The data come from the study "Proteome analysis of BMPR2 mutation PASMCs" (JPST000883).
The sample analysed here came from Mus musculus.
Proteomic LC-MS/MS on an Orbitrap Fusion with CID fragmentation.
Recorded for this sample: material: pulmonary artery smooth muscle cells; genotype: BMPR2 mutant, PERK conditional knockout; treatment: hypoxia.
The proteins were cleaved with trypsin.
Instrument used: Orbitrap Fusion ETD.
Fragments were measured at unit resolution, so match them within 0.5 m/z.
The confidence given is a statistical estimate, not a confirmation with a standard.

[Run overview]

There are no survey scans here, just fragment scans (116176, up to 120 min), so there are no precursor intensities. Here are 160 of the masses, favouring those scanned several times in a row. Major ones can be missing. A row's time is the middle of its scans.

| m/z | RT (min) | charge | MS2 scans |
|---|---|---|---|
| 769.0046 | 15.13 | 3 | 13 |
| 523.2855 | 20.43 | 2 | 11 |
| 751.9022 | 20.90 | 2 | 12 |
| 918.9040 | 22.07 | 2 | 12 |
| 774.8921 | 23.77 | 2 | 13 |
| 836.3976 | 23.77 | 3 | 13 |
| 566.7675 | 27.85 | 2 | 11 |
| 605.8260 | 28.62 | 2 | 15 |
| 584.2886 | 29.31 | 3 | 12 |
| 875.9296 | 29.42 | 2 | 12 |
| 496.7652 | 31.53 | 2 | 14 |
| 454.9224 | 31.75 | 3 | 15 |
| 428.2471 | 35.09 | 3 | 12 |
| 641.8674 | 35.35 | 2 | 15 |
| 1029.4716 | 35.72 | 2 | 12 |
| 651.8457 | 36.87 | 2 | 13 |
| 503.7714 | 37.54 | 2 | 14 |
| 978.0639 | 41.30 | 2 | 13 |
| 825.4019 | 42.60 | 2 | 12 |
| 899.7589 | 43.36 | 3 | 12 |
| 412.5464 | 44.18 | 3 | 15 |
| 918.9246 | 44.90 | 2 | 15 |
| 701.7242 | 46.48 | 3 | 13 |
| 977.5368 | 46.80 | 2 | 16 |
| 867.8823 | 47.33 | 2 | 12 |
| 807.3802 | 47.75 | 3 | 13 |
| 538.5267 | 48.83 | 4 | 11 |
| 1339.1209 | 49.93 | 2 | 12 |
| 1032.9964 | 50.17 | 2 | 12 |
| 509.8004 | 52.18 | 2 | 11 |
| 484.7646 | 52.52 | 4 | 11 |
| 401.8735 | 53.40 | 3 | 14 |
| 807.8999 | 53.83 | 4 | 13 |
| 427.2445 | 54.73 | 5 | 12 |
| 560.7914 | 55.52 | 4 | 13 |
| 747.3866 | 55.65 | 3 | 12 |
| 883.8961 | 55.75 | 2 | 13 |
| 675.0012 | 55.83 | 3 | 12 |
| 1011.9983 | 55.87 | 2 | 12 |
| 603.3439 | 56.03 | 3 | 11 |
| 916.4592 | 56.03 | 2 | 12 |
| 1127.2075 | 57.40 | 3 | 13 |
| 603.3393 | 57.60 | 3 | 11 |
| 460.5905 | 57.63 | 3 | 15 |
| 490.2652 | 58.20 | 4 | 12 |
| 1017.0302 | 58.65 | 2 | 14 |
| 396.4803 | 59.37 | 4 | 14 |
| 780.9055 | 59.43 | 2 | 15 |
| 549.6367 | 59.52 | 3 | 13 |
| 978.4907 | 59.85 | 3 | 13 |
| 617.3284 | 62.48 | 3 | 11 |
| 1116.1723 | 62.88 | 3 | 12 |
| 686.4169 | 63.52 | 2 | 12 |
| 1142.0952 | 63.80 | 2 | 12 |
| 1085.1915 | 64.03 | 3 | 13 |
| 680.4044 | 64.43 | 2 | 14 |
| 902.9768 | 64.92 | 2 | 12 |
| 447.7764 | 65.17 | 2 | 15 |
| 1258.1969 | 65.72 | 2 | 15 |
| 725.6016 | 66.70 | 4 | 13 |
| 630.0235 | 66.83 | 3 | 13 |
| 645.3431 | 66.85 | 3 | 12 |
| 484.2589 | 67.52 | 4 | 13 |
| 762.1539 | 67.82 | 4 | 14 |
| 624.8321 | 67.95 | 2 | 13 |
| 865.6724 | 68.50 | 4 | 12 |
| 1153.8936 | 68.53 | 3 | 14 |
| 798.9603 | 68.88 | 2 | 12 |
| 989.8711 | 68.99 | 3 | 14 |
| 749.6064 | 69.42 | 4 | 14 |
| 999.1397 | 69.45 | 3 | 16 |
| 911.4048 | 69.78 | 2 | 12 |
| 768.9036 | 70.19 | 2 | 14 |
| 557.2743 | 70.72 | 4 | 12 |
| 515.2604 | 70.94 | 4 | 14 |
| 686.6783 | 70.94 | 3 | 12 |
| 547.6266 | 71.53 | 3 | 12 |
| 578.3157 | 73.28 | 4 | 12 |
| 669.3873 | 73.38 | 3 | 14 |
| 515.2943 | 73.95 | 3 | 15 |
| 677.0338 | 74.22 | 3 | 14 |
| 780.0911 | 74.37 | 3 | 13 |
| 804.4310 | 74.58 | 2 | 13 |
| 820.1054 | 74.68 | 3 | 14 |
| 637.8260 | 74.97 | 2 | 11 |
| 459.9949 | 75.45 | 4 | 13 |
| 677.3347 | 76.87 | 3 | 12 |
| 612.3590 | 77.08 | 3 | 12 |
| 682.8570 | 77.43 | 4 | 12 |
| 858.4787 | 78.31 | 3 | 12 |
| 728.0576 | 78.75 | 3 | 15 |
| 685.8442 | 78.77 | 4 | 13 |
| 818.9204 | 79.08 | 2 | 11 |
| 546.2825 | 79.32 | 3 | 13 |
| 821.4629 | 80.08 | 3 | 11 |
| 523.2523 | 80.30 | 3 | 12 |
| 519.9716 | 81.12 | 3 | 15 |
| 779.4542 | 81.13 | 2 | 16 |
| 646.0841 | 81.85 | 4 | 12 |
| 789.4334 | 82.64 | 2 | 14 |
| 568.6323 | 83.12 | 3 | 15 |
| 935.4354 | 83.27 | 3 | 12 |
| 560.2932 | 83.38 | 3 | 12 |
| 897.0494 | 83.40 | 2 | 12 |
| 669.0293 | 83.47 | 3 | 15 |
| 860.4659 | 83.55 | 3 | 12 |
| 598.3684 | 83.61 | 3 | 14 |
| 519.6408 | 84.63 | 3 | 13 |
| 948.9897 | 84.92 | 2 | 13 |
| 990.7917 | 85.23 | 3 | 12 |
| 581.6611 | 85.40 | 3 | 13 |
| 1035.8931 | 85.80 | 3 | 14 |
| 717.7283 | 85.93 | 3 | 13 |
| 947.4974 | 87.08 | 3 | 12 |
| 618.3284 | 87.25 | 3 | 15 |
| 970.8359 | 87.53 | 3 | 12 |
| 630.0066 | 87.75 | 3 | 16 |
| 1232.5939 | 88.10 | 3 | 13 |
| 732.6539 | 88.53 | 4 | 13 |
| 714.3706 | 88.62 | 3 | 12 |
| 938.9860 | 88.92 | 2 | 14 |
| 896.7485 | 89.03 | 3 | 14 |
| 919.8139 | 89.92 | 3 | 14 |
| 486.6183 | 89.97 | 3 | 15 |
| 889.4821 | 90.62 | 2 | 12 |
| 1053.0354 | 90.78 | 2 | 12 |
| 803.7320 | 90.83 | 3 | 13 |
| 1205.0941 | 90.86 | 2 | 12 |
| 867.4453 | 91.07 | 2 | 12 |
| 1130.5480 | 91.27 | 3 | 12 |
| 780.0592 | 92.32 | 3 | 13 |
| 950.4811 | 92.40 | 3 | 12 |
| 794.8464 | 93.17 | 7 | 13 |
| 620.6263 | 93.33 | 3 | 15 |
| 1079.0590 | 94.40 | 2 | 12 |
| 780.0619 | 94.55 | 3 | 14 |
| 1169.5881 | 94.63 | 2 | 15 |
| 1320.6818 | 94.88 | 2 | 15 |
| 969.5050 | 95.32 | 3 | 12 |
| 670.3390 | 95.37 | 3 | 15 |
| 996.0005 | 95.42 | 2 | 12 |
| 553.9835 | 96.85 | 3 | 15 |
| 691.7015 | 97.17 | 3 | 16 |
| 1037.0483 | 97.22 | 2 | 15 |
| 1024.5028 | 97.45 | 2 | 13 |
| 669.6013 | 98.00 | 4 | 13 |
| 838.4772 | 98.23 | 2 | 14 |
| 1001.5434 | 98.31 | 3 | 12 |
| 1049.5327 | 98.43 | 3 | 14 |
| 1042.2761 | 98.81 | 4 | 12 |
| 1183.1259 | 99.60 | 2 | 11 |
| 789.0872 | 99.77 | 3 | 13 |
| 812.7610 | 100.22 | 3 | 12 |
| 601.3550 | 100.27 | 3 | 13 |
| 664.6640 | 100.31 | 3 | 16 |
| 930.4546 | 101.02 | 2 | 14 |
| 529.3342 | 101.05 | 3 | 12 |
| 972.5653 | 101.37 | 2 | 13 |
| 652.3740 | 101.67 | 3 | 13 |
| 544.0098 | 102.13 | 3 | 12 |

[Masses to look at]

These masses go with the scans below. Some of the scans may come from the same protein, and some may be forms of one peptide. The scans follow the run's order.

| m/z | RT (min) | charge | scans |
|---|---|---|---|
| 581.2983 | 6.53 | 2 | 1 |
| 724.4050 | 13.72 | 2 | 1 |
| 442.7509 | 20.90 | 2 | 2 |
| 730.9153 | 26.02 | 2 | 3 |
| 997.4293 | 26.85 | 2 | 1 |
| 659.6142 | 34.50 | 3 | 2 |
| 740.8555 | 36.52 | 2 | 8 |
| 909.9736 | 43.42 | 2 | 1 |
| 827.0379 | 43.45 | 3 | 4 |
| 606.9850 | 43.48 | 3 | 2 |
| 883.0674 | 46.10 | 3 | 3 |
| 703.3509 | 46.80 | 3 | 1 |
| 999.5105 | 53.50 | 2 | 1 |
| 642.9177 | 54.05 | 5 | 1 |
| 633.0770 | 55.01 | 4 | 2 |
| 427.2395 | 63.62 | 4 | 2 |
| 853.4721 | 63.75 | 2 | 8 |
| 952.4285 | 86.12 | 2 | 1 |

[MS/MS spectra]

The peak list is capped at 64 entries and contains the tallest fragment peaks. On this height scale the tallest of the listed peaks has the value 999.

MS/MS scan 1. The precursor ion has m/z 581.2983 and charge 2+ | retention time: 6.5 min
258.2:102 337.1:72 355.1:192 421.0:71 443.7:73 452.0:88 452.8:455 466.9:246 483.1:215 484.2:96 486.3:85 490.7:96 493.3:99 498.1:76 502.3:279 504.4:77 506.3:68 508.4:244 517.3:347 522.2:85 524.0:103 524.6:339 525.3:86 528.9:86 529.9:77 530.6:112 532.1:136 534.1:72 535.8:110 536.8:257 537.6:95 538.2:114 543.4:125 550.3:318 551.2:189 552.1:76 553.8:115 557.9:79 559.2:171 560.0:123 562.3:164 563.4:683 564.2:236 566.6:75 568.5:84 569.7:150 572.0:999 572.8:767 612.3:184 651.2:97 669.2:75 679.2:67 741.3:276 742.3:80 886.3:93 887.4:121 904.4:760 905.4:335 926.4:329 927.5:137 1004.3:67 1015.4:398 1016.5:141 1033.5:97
Peak identities: y3 +HAK at 355.1; y5 +EK at 612.3; y6 +E at 741.3; y7 +Y at 904.4; y7++ at 452.8; y8++ +V at 502.3; b3 +TGV at 258.2; b5 +YE at 550.3; b6 +E at 679.2; b9 +KHA at 1015.4; b9++ at 508.4; y3-H2O at 337.1; y7-NH3 at 887.4; y7-H2O++ at 443.7; b5-H2O at 532.1; b8-H2O at 926.4; p-H2O++ at 572.0; y6 isotope at 742.3; y7 isotope at 905.4; b8-H2O isotope at 927.5; b9 isotope at 1016.5
Sequence: TGVYEEKHAK
Confidence: 0.99

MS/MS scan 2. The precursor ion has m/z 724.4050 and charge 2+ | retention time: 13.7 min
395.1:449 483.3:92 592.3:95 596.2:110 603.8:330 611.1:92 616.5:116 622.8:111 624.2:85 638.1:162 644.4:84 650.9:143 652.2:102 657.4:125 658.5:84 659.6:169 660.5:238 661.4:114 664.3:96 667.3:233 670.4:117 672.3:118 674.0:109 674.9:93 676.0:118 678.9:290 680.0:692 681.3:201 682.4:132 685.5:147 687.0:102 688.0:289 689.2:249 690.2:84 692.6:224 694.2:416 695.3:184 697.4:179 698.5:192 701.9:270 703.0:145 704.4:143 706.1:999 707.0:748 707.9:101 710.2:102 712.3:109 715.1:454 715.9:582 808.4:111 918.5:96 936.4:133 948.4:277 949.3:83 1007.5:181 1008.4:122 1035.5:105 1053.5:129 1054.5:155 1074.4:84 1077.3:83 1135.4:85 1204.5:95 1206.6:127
Peak identities: y3 +GYR at 395.1; y5 +KD at 638.1; y7 +GL at 808.4; y8 +Q at 936.4; y9 +A at 1007.5; y10 +Q at 1135.4; y11 +A at 1206.6; y11++ at 603.8; y12++ +I at 660.5; b7 at 697.4; b10 +LKD at 1053.5; b10-H2O at 1035.5; p-H2O++ at 715.1; y9 isotope at 1008.4
Sequence: KIAQAQGLKDGYR
Confidence: 0.99

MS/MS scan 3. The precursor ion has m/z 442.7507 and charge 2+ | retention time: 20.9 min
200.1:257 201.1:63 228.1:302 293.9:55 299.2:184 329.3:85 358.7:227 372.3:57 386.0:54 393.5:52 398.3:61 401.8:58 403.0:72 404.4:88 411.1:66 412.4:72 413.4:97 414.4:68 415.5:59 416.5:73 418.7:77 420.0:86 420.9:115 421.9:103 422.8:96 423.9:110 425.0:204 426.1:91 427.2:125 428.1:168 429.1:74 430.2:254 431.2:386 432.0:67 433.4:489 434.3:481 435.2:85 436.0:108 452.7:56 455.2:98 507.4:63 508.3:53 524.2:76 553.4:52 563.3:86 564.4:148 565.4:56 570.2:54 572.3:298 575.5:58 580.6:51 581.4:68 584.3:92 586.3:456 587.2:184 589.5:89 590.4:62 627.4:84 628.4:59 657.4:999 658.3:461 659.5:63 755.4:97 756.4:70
Peak identities: none made
Sequence: unknown

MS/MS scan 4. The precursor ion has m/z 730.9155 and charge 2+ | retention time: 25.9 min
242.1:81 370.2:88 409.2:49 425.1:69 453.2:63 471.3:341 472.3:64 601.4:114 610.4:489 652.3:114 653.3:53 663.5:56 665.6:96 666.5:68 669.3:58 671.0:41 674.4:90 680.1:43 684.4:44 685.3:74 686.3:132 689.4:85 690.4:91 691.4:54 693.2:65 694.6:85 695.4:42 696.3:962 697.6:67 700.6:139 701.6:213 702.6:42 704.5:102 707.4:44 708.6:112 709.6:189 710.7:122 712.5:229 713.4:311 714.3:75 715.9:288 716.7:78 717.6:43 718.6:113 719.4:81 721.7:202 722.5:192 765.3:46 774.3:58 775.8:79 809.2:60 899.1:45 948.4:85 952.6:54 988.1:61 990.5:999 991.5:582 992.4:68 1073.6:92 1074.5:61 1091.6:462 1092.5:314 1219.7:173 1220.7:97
Peak identities: y3 +YSR at 425.1; y5 +QV at 652.3; y6 +I at 765.3; y8 +PQ at 990.5; y9 +T at 1091.6; y10 +K at 1219.7; y10++ at 610.4; y11++ +Q at 674.4; b2 +IQ at 242.1; b3 +K at 370.2; b4 +T at 471.3; b6 +PQ at 696.3; y9-H2O at 1073.6; y10-H2O++ at 601.4; b4-H2O at 453.2; b4 isotope at 472.3; y5 isotope at 653.3; y8 isotope at 991.5; y9 isotope at 1092.5; y10 isotope at 1220.7
Sequence: IQKTPQIQVYSR
Confidence: 0.99

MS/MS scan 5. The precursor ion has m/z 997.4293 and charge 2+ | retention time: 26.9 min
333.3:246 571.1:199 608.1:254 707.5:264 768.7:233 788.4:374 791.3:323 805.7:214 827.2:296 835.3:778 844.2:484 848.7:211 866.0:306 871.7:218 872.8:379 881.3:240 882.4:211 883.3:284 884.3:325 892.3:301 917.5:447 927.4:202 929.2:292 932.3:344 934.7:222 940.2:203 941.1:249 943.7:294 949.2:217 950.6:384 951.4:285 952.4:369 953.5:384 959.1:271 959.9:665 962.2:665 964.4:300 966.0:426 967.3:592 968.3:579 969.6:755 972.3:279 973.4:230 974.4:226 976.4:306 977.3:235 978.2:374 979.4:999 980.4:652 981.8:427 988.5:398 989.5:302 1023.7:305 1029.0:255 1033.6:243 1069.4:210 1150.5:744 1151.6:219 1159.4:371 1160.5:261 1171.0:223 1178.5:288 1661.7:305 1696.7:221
Peak identities: y3 +SAR at 333.3; y5 +C(cam)D at 608.1; y6 +V at 707.5; y7 +K at 835.3; y8 +D at 950.6; y10 +SL at 1150.5; y15 at 1696.7; y16++ +H at 917.5; b5 at 571.1; b7 +C(cam)I at 844.2; b10 +SLD at 1159.4; b14 at 1661.7; b7-NH3 at 827.2; p-H2O++ at 988.5; y8 isotope at 951.4; y10 isotope at 1151.6; b10 isotope at 1160.5
Sequence: C(cam)HSGEC(cam)ISLDKVC(cam)DSAR
Confidence: 0.99

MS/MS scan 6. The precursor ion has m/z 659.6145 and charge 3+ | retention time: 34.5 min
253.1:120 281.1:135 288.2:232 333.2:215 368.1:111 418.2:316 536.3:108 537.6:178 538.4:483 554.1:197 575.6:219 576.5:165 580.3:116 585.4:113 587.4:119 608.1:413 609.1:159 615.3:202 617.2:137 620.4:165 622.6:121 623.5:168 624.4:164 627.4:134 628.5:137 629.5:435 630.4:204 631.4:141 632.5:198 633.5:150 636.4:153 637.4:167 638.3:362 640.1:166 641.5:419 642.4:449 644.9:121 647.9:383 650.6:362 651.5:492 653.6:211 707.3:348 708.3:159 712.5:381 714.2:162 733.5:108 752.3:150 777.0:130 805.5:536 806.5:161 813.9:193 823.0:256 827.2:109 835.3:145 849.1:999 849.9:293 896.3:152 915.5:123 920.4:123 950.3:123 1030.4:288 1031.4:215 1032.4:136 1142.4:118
Compared with scan 5, this peptide measures about 17.02 Da lighter. Shared peaks include scan 5's y3, y5, y6, y7 and y8. Moved by the same mass: that scan's b5 to 554.1, b7 to 827.2, b10 to 1142.4.
Peak identities: y3 +SAR at 333.2; y5 +C(cam)D at 608.1; y6 +V at 707.3; y7 +K at 835.3; y8 +D at 950.3; y11++ +ISL at 632.5; y12++ +C(cam) at 712.5; y13++ +E at 777.0; y14++ +G at 805.5; y15++ +S at 849.1; b2 +C(pyrocam)H at 281.1; b3 +S at 368.1; b5 +GE at 554.1; b6 +C(cam) at 714.2; b7 +I at 827.2; b10 +SLD at 1142.4; b14++ at 823.0; b8-H2O at 896.3; b14-H2O++ at 813.9; a2 at 253.1; p-H2O+++ at 653.6; y5 isotope at 609.1; y6 isotope at 708.3
Sequence: C(pyrocam)HSGEC(cam)ISLDKVC(cam)DSAR
Confidence: 0.75

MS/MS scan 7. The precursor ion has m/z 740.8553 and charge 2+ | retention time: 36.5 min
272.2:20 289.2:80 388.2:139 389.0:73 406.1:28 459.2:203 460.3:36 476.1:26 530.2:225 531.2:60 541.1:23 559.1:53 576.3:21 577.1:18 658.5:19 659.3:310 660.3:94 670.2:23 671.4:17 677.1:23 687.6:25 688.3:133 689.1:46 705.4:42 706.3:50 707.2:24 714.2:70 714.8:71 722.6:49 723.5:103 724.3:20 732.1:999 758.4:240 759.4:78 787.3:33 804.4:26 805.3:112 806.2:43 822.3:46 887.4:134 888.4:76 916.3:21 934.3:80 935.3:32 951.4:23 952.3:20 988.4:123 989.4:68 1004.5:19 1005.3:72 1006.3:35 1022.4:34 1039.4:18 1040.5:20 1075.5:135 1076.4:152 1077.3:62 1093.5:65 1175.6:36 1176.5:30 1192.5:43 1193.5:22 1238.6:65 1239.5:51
Peak identities: y2 +NR at 289.2; y3 +V at 388.2; y4 +A at 459.2; y5 +A at 530.2; y6 +E at 659.3; y7 +V at 758.4; y8 +E at 887.4; y9 +T at 988.4; y10 +S at 1075.5; y11 +Y at 1238.6; b3 +QNY at 406.1; b6 +STE at 723.5; b7 +V at 822.3; b8 +E at 951.4; b9 +A at 1022.4; b10 +A at 1093.5; b11 +V at 1192.5; b4-NH3 at 476.1; b5-H2O at 576.3; b6-H2O at 705.4; b6-NH3 at 706.3; b7-H2O at 804.4; b7-NH3 at 805.3; b8-NH3 at 934.3; b9-H2O at 1004.5; b9-NH3 at 1005.3; b10-NH3 at 1076.4; b11-NH3 at 1175.6; p-H2O++ at 732.1; y4 isotope at 460.3; y5 isotope at 531.2; y6 isotope at 660.3; b6-NH3 isotope at 707.2; b6 isotope at 724.3; y7 isotope at 759.4; b7-NH3 isotope at 806.2; y8 isotope at 888.4; b8-NH3 isotope at 935.3; y9 isotope at 989.4; b9-NH3 isotope at 1006.3; b10-NH3 isotope at 1077.3; b11-NH3 isotope at 1176.5; b11 isotope at 1193.5; y11 isotope at 1239.5
Sequence: QNYSTEVEAAVNR
Confidence: 0.99

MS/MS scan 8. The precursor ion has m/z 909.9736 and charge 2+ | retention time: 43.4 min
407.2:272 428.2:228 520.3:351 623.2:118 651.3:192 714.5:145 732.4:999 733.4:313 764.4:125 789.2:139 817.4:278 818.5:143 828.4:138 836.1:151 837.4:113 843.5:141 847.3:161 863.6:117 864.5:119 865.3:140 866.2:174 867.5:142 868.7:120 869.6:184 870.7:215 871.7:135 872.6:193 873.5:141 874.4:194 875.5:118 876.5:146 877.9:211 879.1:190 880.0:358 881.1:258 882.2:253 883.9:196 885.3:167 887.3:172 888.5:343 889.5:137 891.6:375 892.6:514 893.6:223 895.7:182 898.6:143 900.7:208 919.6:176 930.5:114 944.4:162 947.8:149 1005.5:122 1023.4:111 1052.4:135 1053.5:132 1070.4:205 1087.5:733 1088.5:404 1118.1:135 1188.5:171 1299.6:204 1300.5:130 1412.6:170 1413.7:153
Peak identities: y3 +PYK at 407.2; y4 +L at 520.3; y6 +PD at 732.4; y7 +D at 847.3; y10 +NNL at 1188.5; b9 at 1087.5; b11 +PD at 1299.6; b12 +L at 1412.6; y6 isotope at 733.4; b9 isotope at 1088.5; b11 isotope at 1300.5; b12 isotope at 1413.7
Sequence: IQNFKNNLDPDLPYK
Confidence: 0.99

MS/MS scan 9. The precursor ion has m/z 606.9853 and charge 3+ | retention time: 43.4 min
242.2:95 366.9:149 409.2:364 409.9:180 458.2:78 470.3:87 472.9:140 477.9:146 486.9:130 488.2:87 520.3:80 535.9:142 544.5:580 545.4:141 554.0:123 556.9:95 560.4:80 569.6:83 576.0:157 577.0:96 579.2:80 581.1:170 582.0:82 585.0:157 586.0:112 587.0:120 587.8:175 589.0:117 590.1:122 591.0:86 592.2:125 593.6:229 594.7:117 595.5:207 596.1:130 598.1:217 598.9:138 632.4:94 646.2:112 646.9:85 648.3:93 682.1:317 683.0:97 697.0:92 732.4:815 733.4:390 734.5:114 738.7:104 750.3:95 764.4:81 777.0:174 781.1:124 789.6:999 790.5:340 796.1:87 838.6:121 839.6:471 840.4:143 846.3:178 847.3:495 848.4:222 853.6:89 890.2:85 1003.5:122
Same neutral mass as scan 8, in a different charge state and at about the same time. The peaks in common include that scan's y4, y6 and y7.
Peak identities: y4 at 520.3; y6 +PD at 732.4; y6++ at 366.9; y7 +D at 847.3; y13++ at 789.6; y14++ +Q at 853.6; b2 +IQ at 242.2; b8++ at 486.9; b9++ +D at 544.5; y6 isotope at 733.4; y7 isotope at 848.4
Sequence: IQNFKNNLDPDLPYK
Confidence: 0.90

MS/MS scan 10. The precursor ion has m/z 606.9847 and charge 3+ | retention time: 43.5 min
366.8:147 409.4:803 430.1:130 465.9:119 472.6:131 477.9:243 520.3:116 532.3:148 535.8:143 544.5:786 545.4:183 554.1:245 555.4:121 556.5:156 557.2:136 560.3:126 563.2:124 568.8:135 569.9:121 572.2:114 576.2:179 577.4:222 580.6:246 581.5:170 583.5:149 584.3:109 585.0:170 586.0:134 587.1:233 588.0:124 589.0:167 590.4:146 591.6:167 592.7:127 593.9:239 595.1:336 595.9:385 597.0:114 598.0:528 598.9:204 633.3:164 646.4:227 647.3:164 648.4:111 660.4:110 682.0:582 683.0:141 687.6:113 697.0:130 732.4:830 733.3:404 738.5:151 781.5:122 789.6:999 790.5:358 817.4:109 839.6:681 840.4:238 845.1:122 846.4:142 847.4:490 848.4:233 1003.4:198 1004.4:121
The same neutral mass as scan 8, in a different charge state and at about the same time. The peaks in common include scan 8's y4, y6 and y7.
Peak identities: y4 at 520.3; y6 +PD at 732.4; y7 +D at 847.4; y10++ +NNL at 595.1; y13++ +NFK at 789.6; b9++ at 544.5; y6 isotope at 733.3; y7 isotope at 848.4
Sequence: IQNFKNNLDPDLPYK
Confidence: 0.95

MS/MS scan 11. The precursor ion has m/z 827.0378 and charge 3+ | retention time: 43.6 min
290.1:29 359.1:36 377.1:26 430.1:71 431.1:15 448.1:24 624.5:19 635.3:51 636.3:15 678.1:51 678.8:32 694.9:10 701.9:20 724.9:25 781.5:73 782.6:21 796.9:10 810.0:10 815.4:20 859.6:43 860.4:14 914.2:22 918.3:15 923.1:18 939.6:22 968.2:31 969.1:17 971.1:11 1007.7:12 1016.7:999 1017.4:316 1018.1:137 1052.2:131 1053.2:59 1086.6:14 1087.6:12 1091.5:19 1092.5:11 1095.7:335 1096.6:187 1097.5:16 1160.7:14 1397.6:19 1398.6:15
Peak identities: y5 at 635.3; y12++ at 781.5; y14++ +GV at 859.6; y15++ +C(cam) at 939.6; y16++ +G at 968.2; y17++ +P at 1016.7; y17+++ at 678.1; y18++ +A at 1052.2; y19++ +S at 1095.7; b2 +C(cam)E at 290.1; b3 +S at 377.1; b4 +A at 448.1; b3-H2O at 359.1; b4-H2O at 430.1; b4-H2O isotope at 431.1; y5 isotope at 636.3
Sequence: C(cam)ESAPGC(cam)GVWQRPMIDNPNYK
Confidence: 0.99

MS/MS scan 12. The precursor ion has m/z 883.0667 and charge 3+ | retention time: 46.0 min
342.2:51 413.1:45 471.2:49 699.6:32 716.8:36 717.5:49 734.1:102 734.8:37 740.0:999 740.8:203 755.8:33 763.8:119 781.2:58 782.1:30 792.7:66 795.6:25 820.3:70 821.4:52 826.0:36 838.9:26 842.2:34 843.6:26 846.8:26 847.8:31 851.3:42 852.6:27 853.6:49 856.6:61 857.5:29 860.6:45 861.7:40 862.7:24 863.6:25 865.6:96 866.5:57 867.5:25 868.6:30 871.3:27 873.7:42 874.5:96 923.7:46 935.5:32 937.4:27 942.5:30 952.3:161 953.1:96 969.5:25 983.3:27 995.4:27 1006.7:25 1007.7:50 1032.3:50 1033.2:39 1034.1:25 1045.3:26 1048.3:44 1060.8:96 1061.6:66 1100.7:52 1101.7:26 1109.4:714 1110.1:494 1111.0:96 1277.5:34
Peak identities: y7 at 820.3; y8 +D at 935.5; y15++ at 923.7; y16++ +G at 952.3; y18++ +GC(cam) at 1060.8; y19++ +P at 1109.4; y19+++ at 740.0; y20+++ +A at 763.8; b13++ at 734.8; b3-H2O at 342.2; b4-H2O at 413.1
Sequence: C(pyrocam)ESAPGC(cam)GVWQRPMIDNPNYKGK
Confidence: 0.70

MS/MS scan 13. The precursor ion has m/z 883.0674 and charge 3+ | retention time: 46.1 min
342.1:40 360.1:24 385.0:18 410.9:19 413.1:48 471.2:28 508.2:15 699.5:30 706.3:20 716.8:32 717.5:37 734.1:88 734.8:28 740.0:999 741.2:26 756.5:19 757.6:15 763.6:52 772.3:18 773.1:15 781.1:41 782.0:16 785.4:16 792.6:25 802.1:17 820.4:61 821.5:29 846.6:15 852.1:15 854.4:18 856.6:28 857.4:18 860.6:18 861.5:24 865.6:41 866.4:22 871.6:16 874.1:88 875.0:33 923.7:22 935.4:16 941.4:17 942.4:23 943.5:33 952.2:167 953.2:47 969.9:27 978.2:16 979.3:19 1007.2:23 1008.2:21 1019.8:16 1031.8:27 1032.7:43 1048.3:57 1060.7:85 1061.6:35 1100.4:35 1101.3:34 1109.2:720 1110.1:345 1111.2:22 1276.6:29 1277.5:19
Peak identities: y6 at 706.3; y7 +N at 820.4; y11 at 1276.6; y12++ +R at 716.8; y13++ +Q at 781.1; y14++ +W at 874.1; y15++ +V at 923.7; y16++ +G at 952.2; y17++ +C(cam) at 1031.8; y18++ +G at 1060.7; y19++ +P at 1109.2; y19+++ at 740.0; b3 +C(pyrocam)ES at 360.1; b13++ at 734.8; b3-H2O at 342.1; b4-H2O at 413.1; y7 isotope at 821.5; y11 isotope at 1277.5
Sequence: C(pyrocam)ESAPGC(cam)GVWQRPMIDNPNYKGK
Confidence: 0.70

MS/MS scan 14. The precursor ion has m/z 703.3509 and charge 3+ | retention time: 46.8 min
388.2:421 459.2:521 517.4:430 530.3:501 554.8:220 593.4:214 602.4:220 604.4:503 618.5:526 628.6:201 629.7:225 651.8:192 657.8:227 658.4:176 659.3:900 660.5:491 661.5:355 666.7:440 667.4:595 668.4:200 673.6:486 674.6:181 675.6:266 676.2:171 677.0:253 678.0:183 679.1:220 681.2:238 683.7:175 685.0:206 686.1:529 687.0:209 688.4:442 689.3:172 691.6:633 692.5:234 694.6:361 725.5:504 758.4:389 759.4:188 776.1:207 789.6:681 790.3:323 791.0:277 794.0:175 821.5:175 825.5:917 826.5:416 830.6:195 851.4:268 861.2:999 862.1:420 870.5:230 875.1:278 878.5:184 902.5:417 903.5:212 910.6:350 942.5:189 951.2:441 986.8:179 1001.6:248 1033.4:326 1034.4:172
Compared with scan 7, the neutral mass is about 627.33 Da heavier. The peaks in common include scan 7's y3, y4, y5, y6 and y7. Shifted by that mass: that scan's b3 to 1033.4 (b8 here).
Peak identities: y3 +VNR at 388.2; y4 +A at 459.2; y5 +A at 530.3; y6 +E at 659.3; y7 +V at 758.4; y12++ at 677.0; b7 at 870.5; b8 +Y at 1033.4; b8++ at 517.4; b12++ at 725.5; b13++ +E at 790.3; b14++ +A at 825.5; b15++ +A at 861.2; b16++ +V at 910.6; b10-H2O++ at 602.4; y6 isotope at 660.5; y7 isotope at 759.4; b8 isotope at 1034.4
Sequence: (ac)-TSQIRQNYSTEVEAAVNR
Confidence: 0.99

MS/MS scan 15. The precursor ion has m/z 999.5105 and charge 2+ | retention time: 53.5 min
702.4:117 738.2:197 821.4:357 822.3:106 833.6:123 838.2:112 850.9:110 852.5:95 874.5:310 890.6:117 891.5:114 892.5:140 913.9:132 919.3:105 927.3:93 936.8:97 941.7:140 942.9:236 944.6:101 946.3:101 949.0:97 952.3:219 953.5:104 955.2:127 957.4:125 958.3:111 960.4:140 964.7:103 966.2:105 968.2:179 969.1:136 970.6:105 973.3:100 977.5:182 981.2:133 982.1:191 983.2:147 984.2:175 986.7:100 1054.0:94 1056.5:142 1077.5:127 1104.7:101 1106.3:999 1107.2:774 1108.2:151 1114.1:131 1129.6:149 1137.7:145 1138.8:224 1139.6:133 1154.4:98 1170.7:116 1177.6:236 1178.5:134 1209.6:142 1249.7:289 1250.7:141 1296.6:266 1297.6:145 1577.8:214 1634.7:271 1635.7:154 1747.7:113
Peak identities: y7 at 821.4; y10 +EQM at 1209.6; y11 +S at 1296.6; y14 +PLA at 1577.8; y15 +G at 1634.7; y16 +I at 1747.7; y16++ at 874.5; b7 at 702.4; b11 at 1177.6; y7 isotope at 822.3; b11 isotope at 1178.5; y11 isotope at 1297.6; y15 isotope at 1635.7
Sequence: LHIGPLASEQMPYEVASR
Confidence: 0.99

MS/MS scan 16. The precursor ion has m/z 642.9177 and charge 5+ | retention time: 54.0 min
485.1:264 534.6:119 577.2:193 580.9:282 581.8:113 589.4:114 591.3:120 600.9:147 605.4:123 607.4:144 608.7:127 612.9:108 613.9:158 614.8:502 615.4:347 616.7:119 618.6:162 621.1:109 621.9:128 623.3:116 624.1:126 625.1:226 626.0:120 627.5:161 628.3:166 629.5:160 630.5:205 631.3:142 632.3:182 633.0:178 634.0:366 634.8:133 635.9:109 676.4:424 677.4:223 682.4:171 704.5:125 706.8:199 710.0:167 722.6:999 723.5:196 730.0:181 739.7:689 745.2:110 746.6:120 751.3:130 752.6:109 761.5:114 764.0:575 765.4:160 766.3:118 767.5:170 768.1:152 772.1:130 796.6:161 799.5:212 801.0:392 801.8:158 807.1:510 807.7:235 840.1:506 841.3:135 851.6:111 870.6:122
Peak identities: none made
Sequence: no confident match

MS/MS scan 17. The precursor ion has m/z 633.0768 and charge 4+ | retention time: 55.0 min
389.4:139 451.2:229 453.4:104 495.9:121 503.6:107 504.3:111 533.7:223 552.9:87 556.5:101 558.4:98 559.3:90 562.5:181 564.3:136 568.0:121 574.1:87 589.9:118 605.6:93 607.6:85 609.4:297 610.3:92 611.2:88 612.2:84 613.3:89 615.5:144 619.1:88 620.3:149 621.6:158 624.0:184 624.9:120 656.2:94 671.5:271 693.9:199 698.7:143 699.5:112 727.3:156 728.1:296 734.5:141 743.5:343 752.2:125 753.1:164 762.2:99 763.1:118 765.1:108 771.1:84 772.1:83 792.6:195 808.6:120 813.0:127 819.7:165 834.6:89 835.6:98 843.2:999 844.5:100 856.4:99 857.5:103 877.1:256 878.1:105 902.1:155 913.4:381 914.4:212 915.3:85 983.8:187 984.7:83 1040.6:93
Peak identities: y3 +FER at 451.2; y4 +L at 564.3; y5 +Y at 727.3; y6 +E at 856.4; y7 +G at 913.4; y12++ at 698.7; y15++ +TGA at 813.0; y16++ +Q at 877.1; b6 at 609.4; b8++ +PA at 389.4; b12++ at 568.0; b19++ at 902.1; b20++ +Y at 983.8; b16-H2O++ at 743.5; b6 isotope at 610.3; y7 isotope at 914.4
Sequence: RVAGPQPAQTGAPQGSLGEYLFER
Confidence: 0.90

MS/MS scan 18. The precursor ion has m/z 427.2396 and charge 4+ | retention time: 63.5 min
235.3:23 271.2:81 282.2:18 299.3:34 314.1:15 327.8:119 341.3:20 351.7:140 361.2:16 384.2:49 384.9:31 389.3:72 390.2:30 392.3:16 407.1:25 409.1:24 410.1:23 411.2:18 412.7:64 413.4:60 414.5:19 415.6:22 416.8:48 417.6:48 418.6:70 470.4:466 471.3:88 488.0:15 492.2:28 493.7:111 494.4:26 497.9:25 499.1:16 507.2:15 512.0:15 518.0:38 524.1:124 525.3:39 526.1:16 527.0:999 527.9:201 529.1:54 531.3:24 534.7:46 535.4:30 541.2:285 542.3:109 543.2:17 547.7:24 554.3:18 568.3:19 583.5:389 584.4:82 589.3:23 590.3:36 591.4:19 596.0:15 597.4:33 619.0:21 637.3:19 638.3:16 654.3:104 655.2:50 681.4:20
Peak identities: y10++ at 527.0; y10+++ at 351.7; y11++ +L at 583.5; y14+++ +NQA at 493.7; b5 at 541.2; b5++ at 271.2; b6 +L at 654.3; b6++ at 327.8; b5-NH3 at 524.1; y9++ or b4 at 470.4; b5-NH3 isotope at 525.3; b5 isotope at 542.3; b6 isotope at 655.2
Sequence: NLNQALLDLHALGSAR
Confidence: 0.99

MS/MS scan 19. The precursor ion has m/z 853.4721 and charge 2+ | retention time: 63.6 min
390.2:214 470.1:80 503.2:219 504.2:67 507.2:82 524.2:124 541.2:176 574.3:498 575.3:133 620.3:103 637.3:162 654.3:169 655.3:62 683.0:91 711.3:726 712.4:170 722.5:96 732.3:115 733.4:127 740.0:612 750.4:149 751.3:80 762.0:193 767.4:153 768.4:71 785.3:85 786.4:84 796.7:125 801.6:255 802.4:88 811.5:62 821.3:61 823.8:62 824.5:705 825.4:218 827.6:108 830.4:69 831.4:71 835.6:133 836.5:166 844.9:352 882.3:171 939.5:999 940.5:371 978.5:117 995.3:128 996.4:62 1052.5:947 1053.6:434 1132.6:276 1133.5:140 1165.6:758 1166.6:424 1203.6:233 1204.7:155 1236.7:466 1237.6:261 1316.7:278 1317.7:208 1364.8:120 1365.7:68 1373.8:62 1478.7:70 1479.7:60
Peak identities: y4 at 390.2; y5 +L at 503.2; y6 +A at 574.3; y7 +H at 711.3; y8 +L at 824.5; y9 +D at 939.5; y10 +L at 1052.5; y11 +L at 1165.6; y12 +A at 1236.7; y13 +Q at 1364.8; y13++ at 683.0; y14 +N at 1478.7; y14++ at 740.0; y15++ +L at 796.7; b4 at 470.1; b5 +A at 541.2; b6 +L at 654.3; b7 +L at 767.4; b10 +DLH at 1132.6; b11 +A at 1203.6; b12 +L at 1316.7; b13 +G at 1373.8; b5-NH3 at 524.2; b6-NH3 at 637.3; b7-NH3 at 750.4; b9-NH3 at 978.5; p-H2O++ at 844.9; y5 isotope at 504.2; y6 isotope at 575.3; b6 isotope at 655.3; y7 isotope at 712.4; b7-NH3 isotope at 751.3; b7 isotope at 768.4; y8 isotope at 825.4; y9 isotope at 940.5; y10 isotope at 1053.6; b10 isotope at 1133.5; y11 isotope at 1166.6; b11 isotope at 1204.7; y12 isotope at 1237.6; b12 isotope at 1317.7; y13 isotope at 1365.7; y14 isotope at 1479.7
Sequence: NLNQALLDLHALGSAR
Confidence: 0.99

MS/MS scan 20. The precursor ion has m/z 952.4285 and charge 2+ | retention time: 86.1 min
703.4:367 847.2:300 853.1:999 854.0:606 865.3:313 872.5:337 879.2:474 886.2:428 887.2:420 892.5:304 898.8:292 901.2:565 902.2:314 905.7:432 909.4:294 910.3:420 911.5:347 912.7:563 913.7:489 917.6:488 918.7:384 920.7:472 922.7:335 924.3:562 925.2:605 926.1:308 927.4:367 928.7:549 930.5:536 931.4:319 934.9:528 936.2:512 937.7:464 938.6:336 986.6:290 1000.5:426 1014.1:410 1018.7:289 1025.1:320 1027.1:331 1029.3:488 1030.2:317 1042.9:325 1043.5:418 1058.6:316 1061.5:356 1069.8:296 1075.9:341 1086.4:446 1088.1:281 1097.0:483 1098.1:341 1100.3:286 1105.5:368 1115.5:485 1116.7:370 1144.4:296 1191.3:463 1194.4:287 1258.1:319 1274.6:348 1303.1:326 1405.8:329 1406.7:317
Peak identities: none made
Sequence: no peptide assigned

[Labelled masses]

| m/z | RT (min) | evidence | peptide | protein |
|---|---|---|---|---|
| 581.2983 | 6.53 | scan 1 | TGVYEEKHAK | Canx |
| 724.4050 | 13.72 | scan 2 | KIAQAQGLKDGYR | Hint2 |
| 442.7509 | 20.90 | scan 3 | not assigned | - |
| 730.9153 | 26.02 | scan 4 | IQKTPQIQVYSR | B2m |
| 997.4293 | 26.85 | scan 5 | C(cam)HSGEC(cam)ISLDKVC(cam)DSAR | Ldlr |
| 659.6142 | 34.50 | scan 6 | C(pyrocam)HSGEC(cam)ISLDKVC(cam)DSAR (uncertain) | Ldlr, if the peptide is right |
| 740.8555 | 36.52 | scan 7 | QNYSTEVEAAVNR | Ftl1 |
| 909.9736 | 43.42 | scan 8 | IQNFKNNLDPDLPYK | Dhrs7 |
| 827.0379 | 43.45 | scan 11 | C(cam)ESAPGC(cam)GVWQRPMIDNPNYK | Canx |
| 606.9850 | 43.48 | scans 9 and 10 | IQNFKNNLDPDLPYK | Dhrs7 |
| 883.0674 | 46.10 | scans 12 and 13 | C(pyrocam)ESAPGC(cam)GVWQRPMIDNPNYKGK (uncertain) | Canx, if the peptide is right |
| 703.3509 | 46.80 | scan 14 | (ac)-TSQIRQNYSTEVEAAVNR | Ftl1 |
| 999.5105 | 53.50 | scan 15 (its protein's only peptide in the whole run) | LHIGPLASEQMPYEVASR | Tmem106a (rests on one peptide) |
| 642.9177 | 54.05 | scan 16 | not assigned | - |
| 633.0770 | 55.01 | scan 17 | RVAGPQPAQTGAPQGSLGEYLFER | Ftl1 |
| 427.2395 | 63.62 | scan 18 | NLNQALLDLHALGSAR | Ftl1 |
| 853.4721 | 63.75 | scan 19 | NLNQALLDLHALGSAR | Ftl1 |
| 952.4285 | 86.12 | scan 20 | not assigned | - |

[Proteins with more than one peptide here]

- Scans 1 and 11: 2 peptides of Calnexin (Canx, P35564). These scans cover residues 212-221 and 361-381 of its 591 residues. Scans 12 and 13 may belong here too.
- Scans 7, 14, 17, 18 and 19: 4 peptides of Ferritin light chain 1 (Ftl1, P29391). These scans cover residues 2-19, 106-121 and 154-177 of its 183 residues.